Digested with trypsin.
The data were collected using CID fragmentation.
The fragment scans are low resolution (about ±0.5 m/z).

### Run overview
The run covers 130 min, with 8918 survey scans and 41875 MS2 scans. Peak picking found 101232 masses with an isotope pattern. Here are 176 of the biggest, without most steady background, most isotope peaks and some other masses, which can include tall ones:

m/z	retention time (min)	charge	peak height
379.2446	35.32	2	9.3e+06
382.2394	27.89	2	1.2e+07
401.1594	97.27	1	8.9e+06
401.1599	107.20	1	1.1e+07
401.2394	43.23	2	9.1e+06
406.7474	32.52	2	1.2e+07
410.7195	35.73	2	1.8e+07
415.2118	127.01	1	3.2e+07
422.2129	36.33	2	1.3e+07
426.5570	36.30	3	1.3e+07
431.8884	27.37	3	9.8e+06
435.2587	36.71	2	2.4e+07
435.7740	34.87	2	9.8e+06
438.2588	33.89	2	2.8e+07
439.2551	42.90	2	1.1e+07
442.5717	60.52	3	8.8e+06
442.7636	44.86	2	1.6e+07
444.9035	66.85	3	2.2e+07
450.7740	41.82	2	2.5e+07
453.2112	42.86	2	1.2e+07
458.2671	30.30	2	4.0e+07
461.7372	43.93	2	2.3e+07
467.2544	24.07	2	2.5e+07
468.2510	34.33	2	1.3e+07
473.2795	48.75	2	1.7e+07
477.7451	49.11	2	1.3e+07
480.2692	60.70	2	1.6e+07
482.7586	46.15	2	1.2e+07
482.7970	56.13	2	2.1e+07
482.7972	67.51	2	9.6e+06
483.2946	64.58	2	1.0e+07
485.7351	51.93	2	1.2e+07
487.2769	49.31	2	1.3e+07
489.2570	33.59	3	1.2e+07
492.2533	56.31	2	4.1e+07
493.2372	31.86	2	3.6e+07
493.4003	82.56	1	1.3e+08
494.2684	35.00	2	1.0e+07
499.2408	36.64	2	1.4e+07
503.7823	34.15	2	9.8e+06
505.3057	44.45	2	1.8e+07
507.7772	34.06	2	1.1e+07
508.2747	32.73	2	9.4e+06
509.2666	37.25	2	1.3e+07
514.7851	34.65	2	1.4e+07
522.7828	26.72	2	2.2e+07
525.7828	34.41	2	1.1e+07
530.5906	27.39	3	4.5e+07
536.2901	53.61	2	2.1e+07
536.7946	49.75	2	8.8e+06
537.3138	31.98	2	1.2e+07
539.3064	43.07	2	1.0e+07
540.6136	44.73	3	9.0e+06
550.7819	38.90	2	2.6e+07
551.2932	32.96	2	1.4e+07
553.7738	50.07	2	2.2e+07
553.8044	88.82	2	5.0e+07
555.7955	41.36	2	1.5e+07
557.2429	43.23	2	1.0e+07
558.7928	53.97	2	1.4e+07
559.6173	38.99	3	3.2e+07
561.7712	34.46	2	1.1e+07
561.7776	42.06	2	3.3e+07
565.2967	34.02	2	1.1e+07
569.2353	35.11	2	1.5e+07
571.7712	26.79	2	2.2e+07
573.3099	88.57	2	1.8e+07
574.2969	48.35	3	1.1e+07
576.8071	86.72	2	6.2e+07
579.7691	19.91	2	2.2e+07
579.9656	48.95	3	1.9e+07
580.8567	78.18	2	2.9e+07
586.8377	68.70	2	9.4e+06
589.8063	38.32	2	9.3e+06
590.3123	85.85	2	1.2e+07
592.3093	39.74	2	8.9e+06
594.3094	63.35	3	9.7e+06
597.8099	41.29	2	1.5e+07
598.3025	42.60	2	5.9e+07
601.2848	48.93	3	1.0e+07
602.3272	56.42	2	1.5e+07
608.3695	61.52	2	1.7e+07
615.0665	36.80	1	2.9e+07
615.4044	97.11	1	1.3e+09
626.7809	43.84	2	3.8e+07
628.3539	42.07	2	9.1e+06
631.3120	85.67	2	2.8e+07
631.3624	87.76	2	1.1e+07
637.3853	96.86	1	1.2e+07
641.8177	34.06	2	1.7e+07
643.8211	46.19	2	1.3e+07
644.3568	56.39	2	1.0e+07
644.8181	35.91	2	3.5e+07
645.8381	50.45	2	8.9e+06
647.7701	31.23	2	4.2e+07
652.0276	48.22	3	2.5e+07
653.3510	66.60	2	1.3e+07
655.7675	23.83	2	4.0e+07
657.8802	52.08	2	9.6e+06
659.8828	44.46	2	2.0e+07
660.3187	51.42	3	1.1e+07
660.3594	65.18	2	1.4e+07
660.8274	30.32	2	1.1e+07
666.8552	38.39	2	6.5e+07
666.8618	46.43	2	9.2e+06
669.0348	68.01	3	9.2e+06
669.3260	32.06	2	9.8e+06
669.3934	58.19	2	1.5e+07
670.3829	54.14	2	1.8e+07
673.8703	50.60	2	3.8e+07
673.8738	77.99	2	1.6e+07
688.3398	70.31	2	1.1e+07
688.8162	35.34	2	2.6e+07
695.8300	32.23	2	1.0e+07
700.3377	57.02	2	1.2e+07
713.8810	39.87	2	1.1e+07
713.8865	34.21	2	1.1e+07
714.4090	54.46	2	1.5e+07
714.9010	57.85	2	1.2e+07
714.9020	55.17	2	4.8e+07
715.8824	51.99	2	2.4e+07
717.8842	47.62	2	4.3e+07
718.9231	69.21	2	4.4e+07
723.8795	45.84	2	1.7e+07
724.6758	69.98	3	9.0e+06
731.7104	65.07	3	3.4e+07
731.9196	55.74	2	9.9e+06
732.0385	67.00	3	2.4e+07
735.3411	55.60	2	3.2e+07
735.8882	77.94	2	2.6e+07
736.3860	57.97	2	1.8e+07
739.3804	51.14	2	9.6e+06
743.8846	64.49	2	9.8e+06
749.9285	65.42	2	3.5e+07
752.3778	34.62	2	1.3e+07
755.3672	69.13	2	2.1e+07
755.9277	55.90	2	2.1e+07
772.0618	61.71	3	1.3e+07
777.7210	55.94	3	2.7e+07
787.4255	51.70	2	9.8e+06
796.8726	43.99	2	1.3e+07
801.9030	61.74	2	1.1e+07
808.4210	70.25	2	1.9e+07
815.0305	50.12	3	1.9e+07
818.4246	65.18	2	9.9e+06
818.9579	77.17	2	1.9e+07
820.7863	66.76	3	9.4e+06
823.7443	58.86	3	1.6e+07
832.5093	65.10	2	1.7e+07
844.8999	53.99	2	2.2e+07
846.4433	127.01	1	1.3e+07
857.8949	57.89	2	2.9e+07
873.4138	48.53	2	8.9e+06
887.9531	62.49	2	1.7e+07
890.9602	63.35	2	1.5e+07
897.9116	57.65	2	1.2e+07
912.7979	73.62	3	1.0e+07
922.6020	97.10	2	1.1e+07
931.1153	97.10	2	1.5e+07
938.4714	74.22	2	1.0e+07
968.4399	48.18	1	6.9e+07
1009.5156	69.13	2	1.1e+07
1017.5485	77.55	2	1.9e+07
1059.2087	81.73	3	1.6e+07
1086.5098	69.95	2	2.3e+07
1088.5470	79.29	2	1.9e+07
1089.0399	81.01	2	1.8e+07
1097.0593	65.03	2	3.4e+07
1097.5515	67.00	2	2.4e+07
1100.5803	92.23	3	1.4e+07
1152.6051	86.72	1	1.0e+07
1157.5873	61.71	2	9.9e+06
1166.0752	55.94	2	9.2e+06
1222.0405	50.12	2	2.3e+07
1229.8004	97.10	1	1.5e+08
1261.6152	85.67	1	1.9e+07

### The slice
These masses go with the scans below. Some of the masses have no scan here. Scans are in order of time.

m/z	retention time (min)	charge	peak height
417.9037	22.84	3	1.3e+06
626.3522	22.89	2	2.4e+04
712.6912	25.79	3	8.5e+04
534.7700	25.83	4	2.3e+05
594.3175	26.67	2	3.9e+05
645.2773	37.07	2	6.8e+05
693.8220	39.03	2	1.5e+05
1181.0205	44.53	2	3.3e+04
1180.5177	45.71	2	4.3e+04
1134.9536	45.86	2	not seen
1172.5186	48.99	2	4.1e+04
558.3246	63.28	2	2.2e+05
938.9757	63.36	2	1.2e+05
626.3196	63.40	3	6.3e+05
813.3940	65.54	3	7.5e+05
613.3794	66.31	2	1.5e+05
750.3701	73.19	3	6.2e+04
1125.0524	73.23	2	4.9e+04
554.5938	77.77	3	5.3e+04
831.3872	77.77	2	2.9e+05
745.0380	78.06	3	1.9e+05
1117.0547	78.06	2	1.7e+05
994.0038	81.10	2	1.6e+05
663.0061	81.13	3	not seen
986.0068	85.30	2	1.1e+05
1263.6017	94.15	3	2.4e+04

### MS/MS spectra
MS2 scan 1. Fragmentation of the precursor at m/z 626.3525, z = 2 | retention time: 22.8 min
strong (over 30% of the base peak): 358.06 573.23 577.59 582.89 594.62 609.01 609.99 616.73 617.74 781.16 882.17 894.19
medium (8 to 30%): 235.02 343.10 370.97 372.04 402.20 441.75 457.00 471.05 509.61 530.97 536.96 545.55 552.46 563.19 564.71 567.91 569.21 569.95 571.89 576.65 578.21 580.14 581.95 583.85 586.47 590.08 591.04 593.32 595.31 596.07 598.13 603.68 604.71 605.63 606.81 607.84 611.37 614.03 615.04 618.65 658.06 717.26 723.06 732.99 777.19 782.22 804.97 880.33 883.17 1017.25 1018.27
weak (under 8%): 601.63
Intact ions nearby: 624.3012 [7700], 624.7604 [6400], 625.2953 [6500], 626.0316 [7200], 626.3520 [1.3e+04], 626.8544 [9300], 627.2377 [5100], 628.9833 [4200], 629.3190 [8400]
Fragment matches: 235.02 b2, 358.06 y3, 457.00 y4, 471.05 b4, 567.91 b5, 569.95 y5, 577.59 y10 2+, 777.19 b7-H2O, 781.16 y7, 782.22 y7 isotope, 880.33 y8, 894.19 b8, 1017.25 y9, 1018.27 y9 isotope
Interpretation: PHHVPNIVPNK
Confidence in the match: 0.99

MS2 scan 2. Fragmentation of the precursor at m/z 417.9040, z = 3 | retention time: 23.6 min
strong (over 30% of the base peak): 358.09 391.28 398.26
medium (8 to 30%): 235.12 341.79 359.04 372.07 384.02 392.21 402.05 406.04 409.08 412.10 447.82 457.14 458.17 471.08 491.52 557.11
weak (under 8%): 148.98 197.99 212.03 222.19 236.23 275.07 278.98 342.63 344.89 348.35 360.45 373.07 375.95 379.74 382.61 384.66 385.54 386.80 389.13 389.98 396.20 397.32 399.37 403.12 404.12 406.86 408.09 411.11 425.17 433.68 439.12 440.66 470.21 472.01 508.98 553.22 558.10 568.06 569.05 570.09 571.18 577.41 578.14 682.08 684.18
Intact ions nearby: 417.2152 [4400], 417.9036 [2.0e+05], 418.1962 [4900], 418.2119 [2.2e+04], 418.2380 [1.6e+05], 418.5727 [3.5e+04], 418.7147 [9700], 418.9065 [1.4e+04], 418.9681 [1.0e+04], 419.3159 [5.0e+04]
Same neutral mass as scan 1, in a different charge state. The peaks in common include scan 1's b2, b4, y3 and y4.
Fragment matches: 235.12 b2, 341.79 b6 2+, 358.09 y3, 359.04 y3 isotope, 372.07 b3, 391.28 y7 2+, 398.26 b7 2+, 412.10 prec-H2O 3+, 440.66 y8 2+, 447.82 b8 2+, 457.14 y4, 471.08 b4, 472.01 b4 isotope
Interpretation: PHHVPNIVPNK
Confidence in the match: 0.99

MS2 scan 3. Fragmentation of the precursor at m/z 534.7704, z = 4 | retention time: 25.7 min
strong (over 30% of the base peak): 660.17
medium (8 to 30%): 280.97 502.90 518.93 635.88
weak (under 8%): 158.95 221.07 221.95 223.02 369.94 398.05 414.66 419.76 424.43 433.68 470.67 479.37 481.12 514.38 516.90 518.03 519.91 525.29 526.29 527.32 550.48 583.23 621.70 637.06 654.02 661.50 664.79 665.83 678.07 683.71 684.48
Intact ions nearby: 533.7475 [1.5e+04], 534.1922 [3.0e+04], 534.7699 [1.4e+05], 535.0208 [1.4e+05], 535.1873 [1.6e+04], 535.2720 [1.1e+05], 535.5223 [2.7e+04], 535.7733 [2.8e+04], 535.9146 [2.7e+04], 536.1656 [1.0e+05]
Fragment matches: 433.68 b9 2+, 550.48 y16 3+, 635.88 y12 2+, 660.17 y19 3+
Interpretation: SADDVAHVAPSEQPSSKPSVK
Confidence in the match: 0.99

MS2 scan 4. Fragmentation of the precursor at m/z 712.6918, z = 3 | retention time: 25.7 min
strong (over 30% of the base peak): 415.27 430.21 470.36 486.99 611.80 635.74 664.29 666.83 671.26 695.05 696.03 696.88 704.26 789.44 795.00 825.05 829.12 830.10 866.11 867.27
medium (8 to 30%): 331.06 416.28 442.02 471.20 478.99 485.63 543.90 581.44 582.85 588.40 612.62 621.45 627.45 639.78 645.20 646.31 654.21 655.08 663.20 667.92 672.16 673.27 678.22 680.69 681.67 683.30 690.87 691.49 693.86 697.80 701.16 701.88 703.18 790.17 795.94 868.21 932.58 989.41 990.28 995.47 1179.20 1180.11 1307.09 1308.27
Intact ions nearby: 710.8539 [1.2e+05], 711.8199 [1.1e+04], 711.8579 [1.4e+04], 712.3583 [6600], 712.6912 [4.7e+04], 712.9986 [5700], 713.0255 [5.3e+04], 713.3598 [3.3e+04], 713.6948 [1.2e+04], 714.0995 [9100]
Fragment matches: 415.27 y8 2+, 430.21 y4, 478.99 y9 2+, 543.90 y10 2+, 635.74 y12 2+, 645.20 y6, 654.21 b13 2+, 671.26 y13 2+, 696.03 b7, 789.44 y15 2+ or b16 2+, 795.00 b8, 795.94 b8 isotope, 825.05 y16 2+, 829.12 y8, 830.10 y8 isotope, 866.11 b9, 867.27 b9 isotope, 989.41 y19 2+, 995.47 b20 2+, 1179.20 b12
Interpretation: SADDVAHVAPSEQPSSKPSVK
Confidence in the match: 0.99

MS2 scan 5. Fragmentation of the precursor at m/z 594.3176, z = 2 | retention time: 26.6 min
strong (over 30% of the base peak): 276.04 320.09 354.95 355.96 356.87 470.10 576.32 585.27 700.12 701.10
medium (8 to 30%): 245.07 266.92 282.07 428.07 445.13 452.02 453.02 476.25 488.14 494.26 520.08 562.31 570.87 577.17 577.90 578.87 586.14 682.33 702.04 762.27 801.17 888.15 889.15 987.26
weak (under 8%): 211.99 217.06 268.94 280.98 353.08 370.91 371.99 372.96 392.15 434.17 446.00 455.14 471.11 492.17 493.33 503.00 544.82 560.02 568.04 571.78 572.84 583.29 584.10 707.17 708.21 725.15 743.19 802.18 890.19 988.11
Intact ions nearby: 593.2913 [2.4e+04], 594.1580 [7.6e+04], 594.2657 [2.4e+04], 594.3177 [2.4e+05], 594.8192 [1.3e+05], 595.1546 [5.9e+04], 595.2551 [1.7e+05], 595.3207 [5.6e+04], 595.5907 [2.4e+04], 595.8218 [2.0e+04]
Fragment matches: 282.07 b3-H2O, 428.07 y5-NH3, 445.13 y5, 446.00 y5 isotope, 470.10 b5-H2O, 471.11 b5-H2O isotope, 488.14 b5, 494.26 y11 2+, 544.82 y12 2+, 585.27 prec-H2O 2+, 700.12 y8, 701.10 y8 isotope, 725.15 b8-H2O, 743.19 b8, 801.17 y9, 802.18 y9 isotope, 888.15 y10, 889.15 y10 isotope, 987.26 y11, 988.11 y11 isotope
Interpretation: VTVSTPSAPGSGK
Confidence in the match: 0.99

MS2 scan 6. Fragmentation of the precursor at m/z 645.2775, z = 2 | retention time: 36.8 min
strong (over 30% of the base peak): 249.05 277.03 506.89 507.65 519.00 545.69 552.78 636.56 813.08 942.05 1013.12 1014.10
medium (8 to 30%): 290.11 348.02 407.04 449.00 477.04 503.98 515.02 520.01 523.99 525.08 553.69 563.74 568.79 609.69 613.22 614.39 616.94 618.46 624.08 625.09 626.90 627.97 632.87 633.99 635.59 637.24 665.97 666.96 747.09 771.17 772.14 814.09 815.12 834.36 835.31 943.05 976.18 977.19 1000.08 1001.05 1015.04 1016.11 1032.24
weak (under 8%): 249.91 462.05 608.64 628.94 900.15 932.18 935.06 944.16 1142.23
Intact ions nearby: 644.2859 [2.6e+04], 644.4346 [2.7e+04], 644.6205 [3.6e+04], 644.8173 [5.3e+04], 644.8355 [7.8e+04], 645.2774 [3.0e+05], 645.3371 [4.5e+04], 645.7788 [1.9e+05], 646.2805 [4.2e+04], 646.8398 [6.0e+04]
Fragment matches: 249.05 a2, 277.03 b2, 290.11 y2, 348.02 b3, 407.04 y7 2+, 449.00 a4, 462.05 y4, 477.04 b4, 507.65 y9 2+, 519.00 y5, 520.01 y5 isotope, 563.74 y10 2+, 624.08 b5, 665.97 y6, 771.17 b6, 772.14 b6 isotope, 813.08 y7, 814.09 y7 isotope, 942.05 y8, 943.05 y8 isotope, 1000.08 b9, 1001.05 b9 isotope, 1013.12 y9, 1014.10 y9 isotope
Interpretation: YLAEFM[Oxidation]GGDDR
Confidence in the match: 0.99

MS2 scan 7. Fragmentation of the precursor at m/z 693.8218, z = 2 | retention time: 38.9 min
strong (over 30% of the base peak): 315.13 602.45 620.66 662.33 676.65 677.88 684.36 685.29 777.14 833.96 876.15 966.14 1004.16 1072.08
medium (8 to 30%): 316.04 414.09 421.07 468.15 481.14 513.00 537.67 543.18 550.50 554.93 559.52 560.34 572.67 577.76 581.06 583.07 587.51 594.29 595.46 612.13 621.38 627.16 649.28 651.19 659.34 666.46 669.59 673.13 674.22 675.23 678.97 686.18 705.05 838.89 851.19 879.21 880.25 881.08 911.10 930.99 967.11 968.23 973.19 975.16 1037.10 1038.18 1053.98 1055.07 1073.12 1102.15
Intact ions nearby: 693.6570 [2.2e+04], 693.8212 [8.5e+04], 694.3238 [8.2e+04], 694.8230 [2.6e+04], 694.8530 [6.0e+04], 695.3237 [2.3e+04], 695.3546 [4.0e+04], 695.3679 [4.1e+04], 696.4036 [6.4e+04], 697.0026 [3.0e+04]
Fragment matches: 315.13 y3, 414.09 y4, 421.07 b4, 612.13 y12 2+, 662.33 y6, 684.36 prec-H2O 2+, 879.21 y8, 880.25 y8 isotope, 966.14 y9, 967.11 y9 isotope, 973.19 b9, 1072.08 b10, 1073.12 b10 isotope
Interpretation: YDAASGC[Carbamidomethyl]FTVPAK
Confidence in the match: 0.99

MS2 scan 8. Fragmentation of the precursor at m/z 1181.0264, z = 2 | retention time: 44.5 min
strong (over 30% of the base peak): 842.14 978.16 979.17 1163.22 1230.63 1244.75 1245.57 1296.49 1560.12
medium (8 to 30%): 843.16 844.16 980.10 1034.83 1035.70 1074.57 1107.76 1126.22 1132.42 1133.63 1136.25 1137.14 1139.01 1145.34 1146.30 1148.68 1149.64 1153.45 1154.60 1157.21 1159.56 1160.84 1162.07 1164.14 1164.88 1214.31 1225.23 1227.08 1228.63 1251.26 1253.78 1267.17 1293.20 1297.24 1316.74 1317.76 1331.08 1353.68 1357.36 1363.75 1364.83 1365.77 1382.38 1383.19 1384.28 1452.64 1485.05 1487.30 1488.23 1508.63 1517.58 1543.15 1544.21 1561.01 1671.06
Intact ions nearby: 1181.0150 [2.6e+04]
Fragment matches: no ion series assigned
Interpretation: unassigned

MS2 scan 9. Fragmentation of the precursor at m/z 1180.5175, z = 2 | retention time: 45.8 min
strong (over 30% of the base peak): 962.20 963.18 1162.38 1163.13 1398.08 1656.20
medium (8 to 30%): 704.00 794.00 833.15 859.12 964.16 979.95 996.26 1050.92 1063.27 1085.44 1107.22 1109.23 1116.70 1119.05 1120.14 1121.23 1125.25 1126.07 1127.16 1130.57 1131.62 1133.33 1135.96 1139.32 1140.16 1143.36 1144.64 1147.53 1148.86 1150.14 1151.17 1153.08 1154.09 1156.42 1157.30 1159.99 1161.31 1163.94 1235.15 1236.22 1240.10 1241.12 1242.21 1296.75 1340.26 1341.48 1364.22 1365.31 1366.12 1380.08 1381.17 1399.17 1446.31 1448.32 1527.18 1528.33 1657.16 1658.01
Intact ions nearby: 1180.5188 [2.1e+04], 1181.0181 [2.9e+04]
Fragment matches: 704.00 b7, 794.00 y7, 833.15 b8, 962.20 y9, 963.18 y9 isotope, 996.26 b9, 1063.27 y10, 1107.22 b10-H2O, 1120.14 y11, 1121.23 y11 isotope, 1125.25 b10, 1126.07 b10 isotope, 1235.15 y12, 1236.22 y12 isotope, 1240.10 b11, 1241.12 b11 isotope, 1364.22 y13, 1365.31 y13 isotope, 1398.08 b13, 1399.17 b13 isotope, 1527.18 y14, 1528.33 y14 isotope
Interpretation: M[Oxidation]LSDGAIEYEDGTPATESQMAK
Confidence in the match: 0.90

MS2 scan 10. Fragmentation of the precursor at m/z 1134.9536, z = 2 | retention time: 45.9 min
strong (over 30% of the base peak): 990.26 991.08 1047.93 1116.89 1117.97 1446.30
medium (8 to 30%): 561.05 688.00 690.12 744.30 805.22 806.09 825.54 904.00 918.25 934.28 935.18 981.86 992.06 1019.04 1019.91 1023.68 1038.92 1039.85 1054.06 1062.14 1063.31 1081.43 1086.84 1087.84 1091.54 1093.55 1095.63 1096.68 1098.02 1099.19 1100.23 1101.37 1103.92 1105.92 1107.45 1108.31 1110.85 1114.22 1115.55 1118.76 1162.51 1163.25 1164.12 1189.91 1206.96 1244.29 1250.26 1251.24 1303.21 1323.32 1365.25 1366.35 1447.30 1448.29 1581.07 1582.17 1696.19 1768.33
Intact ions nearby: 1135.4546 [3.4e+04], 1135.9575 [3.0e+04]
Fragment matches: 561.05 y4, 688.00 b7, 690.12 y5, 805.22 y6, 806.09 y6 isotope, 904.00 b9, 934.28 y7, 990.26 y17 2+, 1019.04 b10, 1019.91 b10 isotope, 1047.93 y18 2+, 1062.14 y8, 1063.31 y8 isotope, 1163.25 y9, 1164.12 y9 isotope, 1250.26 y10, 1251.24 y10 isotope, 1365.25 y11, 1366.35 y11 isotope, 1446.30 b14-H2O, 1447.30 b14-H2O isotope
Interpretation: SSDPDADSEDSTQEDEWLSR
Confidence in the match: 0.99

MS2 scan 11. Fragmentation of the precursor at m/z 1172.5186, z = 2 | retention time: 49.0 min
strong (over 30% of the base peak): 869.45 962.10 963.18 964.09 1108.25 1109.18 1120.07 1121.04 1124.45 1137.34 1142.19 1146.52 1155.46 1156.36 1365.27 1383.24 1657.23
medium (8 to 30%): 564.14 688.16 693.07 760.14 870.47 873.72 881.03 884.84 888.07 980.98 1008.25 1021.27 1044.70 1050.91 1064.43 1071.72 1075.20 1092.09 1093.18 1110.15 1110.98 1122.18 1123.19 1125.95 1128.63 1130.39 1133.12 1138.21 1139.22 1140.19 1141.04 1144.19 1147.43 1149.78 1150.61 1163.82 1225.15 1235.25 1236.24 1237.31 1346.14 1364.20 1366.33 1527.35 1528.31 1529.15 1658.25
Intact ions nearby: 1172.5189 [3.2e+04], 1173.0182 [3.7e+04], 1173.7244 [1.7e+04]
Compared with scan 9, the neutral mass is about 16.00 Da lighter. Shared peaks include scan 9's y9, y11, y12 and y14. Moved by the same mass: scan 9's b7 to 688.16, b10 to 1109.18.
Fragment matches: 564.14 y5, 688.16 b7, 693.07 y6, 962.10 y9, 1109.18 b10, 1110.15 b10 isotope, 1120.07 y11, 1235.25 y12, 1364.20 y13 or b13-H2O, 1527.35 y14, 1528.31 y14 isotope
Interpretation: MLSDGAIEYEDGTPATESQMAK
Confidence in the match: 0.90

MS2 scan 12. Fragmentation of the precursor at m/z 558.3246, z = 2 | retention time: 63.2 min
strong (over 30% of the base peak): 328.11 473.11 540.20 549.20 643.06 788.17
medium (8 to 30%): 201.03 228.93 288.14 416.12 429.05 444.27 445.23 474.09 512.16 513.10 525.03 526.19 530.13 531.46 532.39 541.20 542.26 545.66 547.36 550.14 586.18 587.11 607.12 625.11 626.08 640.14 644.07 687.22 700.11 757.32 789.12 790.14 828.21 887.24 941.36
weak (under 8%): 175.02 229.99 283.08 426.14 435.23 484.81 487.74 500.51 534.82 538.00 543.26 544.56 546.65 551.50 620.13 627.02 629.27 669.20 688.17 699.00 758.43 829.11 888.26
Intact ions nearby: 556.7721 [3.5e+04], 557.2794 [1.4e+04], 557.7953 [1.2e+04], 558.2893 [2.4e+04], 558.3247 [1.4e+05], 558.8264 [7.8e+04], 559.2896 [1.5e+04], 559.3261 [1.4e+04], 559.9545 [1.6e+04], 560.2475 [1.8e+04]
Fragment matches: 175.02 y1, 201.03 a2, 228.93 b2, 288.14 y2, 328.11 b3, 416.12 y3, 429.05 b4, 444.27 y8 2+, 473.11 y4, 474.09 y4 isotope, 512.16 b5-H2O, 530.13 b5, 549.20 prec-H2O 2+, 586.18 y5, 625.11 b6-H2O, 626.08 b6-H2O isotope, 643.06 b6, 644.07 b6 isotope, 669.20 y6-H2O, 687.22 y6, 688.17 y6 isotope, 700.11 b7, 788.17 y7, 789.12 y7 isotope, 828.21 b8, 829.11 b8 isotope, 887.24 y8, 888.26 y8 isotope, 941.36 b9
Interpretation: DLVTTLGQLR
Confidence in the match: 0.99

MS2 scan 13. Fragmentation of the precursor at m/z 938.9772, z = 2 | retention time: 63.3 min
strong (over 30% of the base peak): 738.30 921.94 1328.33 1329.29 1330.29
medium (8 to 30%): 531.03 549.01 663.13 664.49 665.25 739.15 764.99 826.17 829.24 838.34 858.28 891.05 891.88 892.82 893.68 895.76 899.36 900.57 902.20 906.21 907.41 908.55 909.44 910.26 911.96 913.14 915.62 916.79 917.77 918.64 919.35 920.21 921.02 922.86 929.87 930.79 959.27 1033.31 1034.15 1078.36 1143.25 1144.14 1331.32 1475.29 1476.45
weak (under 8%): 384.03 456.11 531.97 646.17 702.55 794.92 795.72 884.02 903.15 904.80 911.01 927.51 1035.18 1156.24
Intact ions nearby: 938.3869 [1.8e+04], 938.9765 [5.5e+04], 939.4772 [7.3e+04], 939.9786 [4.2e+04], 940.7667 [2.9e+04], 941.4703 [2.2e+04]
Fragment matches: 384.03 b4-H2O, 456.11 y4, 646.17 b6, 738.30 y12 2+, 794.92 y13 2+, 895.76 y15 2+, 929.87 prec-H2O 2+, 1328.33 y11
Interpretation: SNSLFPYELQEITHAK
Confidence in the match: 0.99

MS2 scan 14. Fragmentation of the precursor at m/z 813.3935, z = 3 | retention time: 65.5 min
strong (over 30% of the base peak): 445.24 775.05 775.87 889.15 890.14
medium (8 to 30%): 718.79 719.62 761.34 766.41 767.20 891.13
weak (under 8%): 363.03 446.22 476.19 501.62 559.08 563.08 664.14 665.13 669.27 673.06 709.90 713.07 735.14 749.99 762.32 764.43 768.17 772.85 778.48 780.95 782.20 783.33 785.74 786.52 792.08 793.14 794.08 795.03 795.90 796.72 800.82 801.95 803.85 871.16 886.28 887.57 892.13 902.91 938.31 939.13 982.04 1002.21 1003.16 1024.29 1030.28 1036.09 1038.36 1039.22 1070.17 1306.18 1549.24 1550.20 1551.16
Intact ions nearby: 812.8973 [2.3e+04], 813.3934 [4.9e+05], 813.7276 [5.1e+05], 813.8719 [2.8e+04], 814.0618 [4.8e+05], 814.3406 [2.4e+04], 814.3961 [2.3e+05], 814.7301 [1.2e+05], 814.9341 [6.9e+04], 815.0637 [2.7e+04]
Fragment matches: 445.24 y9 2+, 476.19 y4, 563.08 y5, 664.14 y6, 718.79 b13 2+, 735.14 y7, 761.34 y15 2+, 766.41 b14-H2O 2+, 775.05 b14 2+ or y22 3+, 792.08 y8, 793.14 y8 isotope, 871.16 y9-H2O, 889.15 y9, 890.14 y9 isotope, 938.31 b18 2+, 1002.21 y10, 1003.16 y10 isotope, 1024.29 y20 2+, 1038.36 b20 2+
Interpretation: DKFPEANDFGSEVIPGATSIGMR
Confidence in the match: 0.99

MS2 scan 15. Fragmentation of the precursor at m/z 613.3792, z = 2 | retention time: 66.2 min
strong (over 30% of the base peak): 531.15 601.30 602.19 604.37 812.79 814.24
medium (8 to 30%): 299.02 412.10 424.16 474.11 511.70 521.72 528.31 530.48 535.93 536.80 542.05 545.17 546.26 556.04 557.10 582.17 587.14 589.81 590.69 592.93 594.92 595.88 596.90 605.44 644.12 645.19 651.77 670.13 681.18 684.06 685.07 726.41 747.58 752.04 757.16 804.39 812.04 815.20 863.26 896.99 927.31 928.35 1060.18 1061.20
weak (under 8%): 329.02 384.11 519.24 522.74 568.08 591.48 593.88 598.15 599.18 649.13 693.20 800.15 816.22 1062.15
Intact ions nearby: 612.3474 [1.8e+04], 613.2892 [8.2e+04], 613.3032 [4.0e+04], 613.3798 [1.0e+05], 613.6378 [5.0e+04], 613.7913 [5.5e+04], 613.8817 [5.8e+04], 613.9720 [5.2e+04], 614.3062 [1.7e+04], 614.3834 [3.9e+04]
Fragment matches: 299.02 b3, 384.11 a4, 412.10 b4, 474.11 y4, 519.24 y10-H2O 2+, 528.31 y10 2+, 545.17 y5, 582.17 b6, 604.37 prec-H2O 2+, 644.12 y6, 681.18 b7, 814.24 y8, 815.20 y8 isotope, 927.31 y9
Interpretation: LGQIGLVADLVK
Confidence in the match: 0.99

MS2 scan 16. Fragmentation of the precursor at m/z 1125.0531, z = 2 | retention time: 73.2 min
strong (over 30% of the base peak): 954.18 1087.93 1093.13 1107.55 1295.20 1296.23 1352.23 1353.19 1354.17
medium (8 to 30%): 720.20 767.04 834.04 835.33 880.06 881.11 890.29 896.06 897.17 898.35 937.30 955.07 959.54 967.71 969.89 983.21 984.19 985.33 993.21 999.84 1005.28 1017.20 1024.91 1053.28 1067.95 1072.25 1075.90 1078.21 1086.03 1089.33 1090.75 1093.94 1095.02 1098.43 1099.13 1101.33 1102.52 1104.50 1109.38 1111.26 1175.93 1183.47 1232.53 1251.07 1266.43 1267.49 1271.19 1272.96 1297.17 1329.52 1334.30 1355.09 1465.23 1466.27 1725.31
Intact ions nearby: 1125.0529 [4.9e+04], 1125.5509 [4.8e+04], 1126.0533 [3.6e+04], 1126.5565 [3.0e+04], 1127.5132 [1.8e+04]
Fragment matches: 767.04 b6-NH3, 880.06 b7-NH3, 881.11 b7-NH3 isotope, 896.06 y8, 897.17 b7, 954.18 b8, 955.07 b8 isotope, 969.89 y18 2+, 983.21 y9, 1111.26 y10, 1266.43 b11, 1295.20 y12, 1296.23 y12 isotope, 1334.30 y13-H2O, 1352.23 y13, 1353.19 y13 isotope
Interpretation: YFNVM[Oxidation]ILGPSQSPYEGGVFK
Confidence in the match: 0.90

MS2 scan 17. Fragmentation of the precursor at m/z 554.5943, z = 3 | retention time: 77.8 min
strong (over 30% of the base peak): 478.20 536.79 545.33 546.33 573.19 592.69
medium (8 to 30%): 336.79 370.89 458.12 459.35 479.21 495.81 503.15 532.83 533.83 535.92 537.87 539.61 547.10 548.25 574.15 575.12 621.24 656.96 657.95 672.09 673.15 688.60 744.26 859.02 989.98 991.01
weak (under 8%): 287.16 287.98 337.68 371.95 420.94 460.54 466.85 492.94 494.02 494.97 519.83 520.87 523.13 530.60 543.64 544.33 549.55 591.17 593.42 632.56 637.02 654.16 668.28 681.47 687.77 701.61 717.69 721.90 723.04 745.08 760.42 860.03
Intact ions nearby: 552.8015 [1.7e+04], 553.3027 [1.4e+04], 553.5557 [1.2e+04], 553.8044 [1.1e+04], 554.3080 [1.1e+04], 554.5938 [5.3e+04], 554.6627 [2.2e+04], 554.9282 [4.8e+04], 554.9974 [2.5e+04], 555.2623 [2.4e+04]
Fragment matches: 287.98 y2, 336.79 y6 2+, 458.12 y4, 495.81 b8 2+, 503.15 y9 2+, 545.33 b9 2+, 573.19 y5, 574.15 y5 isotope, 654.16 y6-H2O, 656.96 b5, 672.09 y6, 687.77 b12 2+, 744.26 b13 2+ or b6, 859.02 b7, 860.03 b7 isotope, 989.98 b8
Interpretation: SFC[Carbamidomethyl]YVSDMVDGLIR
Confidence in the match: 0.98

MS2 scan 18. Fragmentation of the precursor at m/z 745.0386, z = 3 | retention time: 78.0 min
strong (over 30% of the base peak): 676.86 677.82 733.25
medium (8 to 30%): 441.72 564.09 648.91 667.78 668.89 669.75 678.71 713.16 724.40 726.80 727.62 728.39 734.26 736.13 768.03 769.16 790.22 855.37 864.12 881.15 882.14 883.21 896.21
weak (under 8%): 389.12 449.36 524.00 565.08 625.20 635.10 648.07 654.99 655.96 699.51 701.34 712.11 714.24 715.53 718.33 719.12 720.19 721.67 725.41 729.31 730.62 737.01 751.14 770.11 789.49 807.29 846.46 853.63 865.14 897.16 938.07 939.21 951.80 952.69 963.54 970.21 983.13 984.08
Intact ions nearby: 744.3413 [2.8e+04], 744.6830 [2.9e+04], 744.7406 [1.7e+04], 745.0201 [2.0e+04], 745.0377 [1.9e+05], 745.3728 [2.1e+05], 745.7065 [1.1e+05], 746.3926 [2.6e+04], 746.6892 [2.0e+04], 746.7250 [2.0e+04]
Relative to scan 16, the neutral mass is about 16.00 Da lighter. Shared peaks include scan 16's y8 and y9. Moved by the same mass: that scan's b7 to 881.15.
Fragment matches: 524.00 b4, 648.07 y12 2+, 654.99 b5, 667.78 y13-H2O 2+, 676.86 y13 2+, 733.25 y14 2+, 751.14 b6-NH3, 768.03 b6, 790.22 y15 2+ or b14-H2O 2+, 855.37 y16 2+, 864.12 b7-NH3 or b15 2+, 881.15 b7, 896.21 y8, 897.16 y8 isotope, 983.13 y9
Interpretation: YFNVMILGPSQSPYEGGVFK
Confidence in the match: 0.90

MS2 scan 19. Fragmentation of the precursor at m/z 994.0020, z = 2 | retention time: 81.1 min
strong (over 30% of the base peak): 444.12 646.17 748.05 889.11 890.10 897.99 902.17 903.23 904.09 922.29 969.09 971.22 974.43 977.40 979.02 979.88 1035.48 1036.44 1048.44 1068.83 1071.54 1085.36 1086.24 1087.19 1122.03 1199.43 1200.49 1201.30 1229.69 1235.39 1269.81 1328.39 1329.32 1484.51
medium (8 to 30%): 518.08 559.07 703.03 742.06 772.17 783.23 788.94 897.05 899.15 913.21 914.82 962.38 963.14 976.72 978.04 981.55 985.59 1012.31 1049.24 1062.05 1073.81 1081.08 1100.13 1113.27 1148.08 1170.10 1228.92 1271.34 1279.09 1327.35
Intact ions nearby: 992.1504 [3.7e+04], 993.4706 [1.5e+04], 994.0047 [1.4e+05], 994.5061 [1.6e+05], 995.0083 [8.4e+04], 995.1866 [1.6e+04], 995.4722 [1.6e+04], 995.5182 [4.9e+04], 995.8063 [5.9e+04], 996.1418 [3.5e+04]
Fragment matches: 703.03 y6, 788.94 b8, 889.11 y7, 902.17 b9, 1085.36 y9, 1327.35 y11
Interpretation: LM[Oxidation]GADGVELPVWWGIAEK
Confidence in the match: 0.90

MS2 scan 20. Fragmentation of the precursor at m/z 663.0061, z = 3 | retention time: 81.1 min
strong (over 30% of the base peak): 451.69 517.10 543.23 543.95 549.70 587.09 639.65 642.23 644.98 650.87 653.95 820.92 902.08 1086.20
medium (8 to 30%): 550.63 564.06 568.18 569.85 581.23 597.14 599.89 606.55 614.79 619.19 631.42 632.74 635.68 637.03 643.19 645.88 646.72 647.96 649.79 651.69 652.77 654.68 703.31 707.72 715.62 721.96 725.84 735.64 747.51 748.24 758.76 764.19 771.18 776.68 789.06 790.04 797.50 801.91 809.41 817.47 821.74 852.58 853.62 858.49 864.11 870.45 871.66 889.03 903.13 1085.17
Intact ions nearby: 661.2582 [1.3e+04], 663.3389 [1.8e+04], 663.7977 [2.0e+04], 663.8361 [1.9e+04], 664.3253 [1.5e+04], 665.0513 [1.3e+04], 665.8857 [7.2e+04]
Same neutral mass as scan 19, in a different charge state and at about the same time. Shared peaks include scan 19's b8, b9, y6 and y7.
Fragment matches: 451.69 b9 2+, 517.10 y5, 543.23 y9 2+, 549.70 b11 2+, 599.89 y10 2+, 703.31 y6, 735.64 b13 2+, 764.19 b14 2+, 789.06 b8, 790.04 b8 isotope, 820.92 b15 2+, 889.03 y7, 902.08 b9, 903.13 b9 isotope
Interpretation: LM[Oxidation]GADGVELPVWWGIAEK
Confidence in the match: 0.90

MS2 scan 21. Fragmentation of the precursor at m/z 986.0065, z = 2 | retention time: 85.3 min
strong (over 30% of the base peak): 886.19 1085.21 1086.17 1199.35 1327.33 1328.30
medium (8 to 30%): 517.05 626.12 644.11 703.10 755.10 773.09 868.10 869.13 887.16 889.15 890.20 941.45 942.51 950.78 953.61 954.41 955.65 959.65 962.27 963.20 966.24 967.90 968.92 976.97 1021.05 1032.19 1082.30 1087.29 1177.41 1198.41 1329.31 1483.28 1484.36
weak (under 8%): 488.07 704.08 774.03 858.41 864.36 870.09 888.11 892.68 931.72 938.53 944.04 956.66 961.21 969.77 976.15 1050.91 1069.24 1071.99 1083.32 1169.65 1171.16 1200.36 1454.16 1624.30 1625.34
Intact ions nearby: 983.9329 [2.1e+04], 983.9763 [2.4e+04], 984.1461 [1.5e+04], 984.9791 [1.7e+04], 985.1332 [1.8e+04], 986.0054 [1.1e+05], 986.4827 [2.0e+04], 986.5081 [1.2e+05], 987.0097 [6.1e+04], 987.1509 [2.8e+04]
Against scan 19, the neutral mass is about 15.99 Da lighter. Recurring here: that scan's y6, y7, y9 and y11. Moved by the same mass: scan 19's b8 to 773.09, b9 to 886.19.
Fragment matches: 488.07 b5, 517.05 y5, 626.12 b7-H2O, 644.11 b7, 703.10 y6, 704.08 y6 isotope, 755.10 b8-H2O, 773.09 b8, 774.03 b8 isotope, 868.10 b9-H2O, 869.13 b9-H2O isotope, 886.19 b9, 887.16 b9 isotope, 889.15 y7, 976.97 prec-H2O 2+, 1082.30 b11, 1083.32 b11 isotope, 1085.21 y9, 1086.17 y9 isotope, 1198.41 y10, 1327.33 y11
Interpretation: LMGADGVELPVWWGIAEK
Confidence in the match: 0.90

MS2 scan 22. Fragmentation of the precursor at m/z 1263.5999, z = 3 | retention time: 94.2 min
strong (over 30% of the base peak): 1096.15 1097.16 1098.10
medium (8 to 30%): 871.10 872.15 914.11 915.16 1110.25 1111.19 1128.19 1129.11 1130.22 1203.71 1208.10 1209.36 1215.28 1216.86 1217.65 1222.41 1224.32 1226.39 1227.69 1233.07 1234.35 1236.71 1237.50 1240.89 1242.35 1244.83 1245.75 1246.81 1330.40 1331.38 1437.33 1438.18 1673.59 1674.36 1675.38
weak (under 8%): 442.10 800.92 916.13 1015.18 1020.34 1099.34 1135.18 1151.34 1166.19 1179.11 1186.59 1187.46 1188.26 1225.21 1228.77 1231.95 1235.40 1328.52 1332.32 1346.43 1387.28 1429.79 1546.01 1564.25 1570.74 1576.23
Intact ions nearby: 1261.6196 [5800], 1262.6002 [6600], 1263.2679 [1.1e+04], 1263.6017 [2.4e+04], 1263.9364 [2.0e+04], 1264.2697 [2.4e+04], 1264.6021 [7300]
Fragment matches: 442.10 b5, 800.92 b8, 871.10 y7, 872.15 y7 isotope, 914.11 b9 or b19 2+, 1015.18 b10, 1020.34 b21 2+, 1096.15 y9, 1097.16 y9 isotope, 1110.25 b11-H2O, 1111.19 b11-H2O isotope, 1128.19 b11, 1129.11 b11 isotope, 1166.19 b23 2+, 1224.32 y10, 1225.21 y10 isotope, 1231.95 b24 2+, 1244.83 y22 2+, 1330.40 y24 2+, 1346.43 b26 2+, 1437.33 y26 2+, 1673.59 y30 2+
Interpretation: SDPAAPVYITIGDGGNLEGLVYEMTQPQPDYSAYR as its M+1 isotope
Confidence in the match: 0.90

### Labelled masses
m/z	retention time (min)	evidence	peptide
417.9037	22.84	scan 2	PHHVPNIVPNK
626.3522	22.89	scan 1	PHHVPNIVPNK
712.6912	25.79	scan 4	SADDVAHVAPSEQPSSKPSVK
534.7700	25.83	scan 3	SADDVAHVAPSEQPSSKPSVK
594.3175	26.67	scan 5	VTVSTPSAPGSGK
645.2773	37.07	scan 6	YLAEFM[Oxidation]GGDDR
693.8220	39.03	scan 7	YDAASGC[Carbamidomethyl]FTVPAK
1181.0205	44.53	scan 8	not assigned
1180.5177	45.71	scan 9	M[Oxidation]LSDGAIEYEDGTPATESQMAK
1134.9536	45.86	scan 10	SSDPDADSEDSTQEDEWLSR
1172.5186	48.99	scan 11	MLSDGAIEYEDGTPATESQMAK
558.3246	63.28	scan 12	DLVTTLGQLR
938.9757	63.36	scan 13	SNSLFPYELQEITHAK
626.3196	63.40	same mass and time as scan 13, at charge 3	SNSLFPYELQEITHAK
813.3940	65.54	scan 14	DKFPEANDFGSEVIPGATSIGMR
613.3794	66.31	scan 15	LGQIGLVADLVK
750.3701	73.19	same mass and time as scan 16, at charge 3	YFNVM[Oxidation]ILGPSQSPYEGGVFK
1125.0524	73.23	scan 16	YFNVM[Oxidation]ILGPSQSPYEGGVFK
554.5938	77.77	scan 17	SFC[Carbamidomethyl]YVSDMVDGLIR
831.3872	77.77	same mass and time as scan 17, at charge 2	SFC[Carbamidomethyl]YVSDMVDGLIR
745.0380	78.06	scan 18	YFNVMILGPSQSPYEGGVFK
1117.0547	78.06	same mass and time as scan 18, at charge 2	YFNVMILGPSQSPYEGGVFK
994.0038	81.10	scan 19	LM[Oxidation]GADGVELPVWWGIAEK
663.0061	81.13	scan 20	LM[Oxidation]GADGVELPVWWGIAEK
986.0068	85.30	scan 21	LMGADGVELPVWWGIAEK
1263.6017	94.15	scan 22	SDPAAPVYITIGDGGNLEGLVYEMTQPQPDYSAYR as its M+1 isotope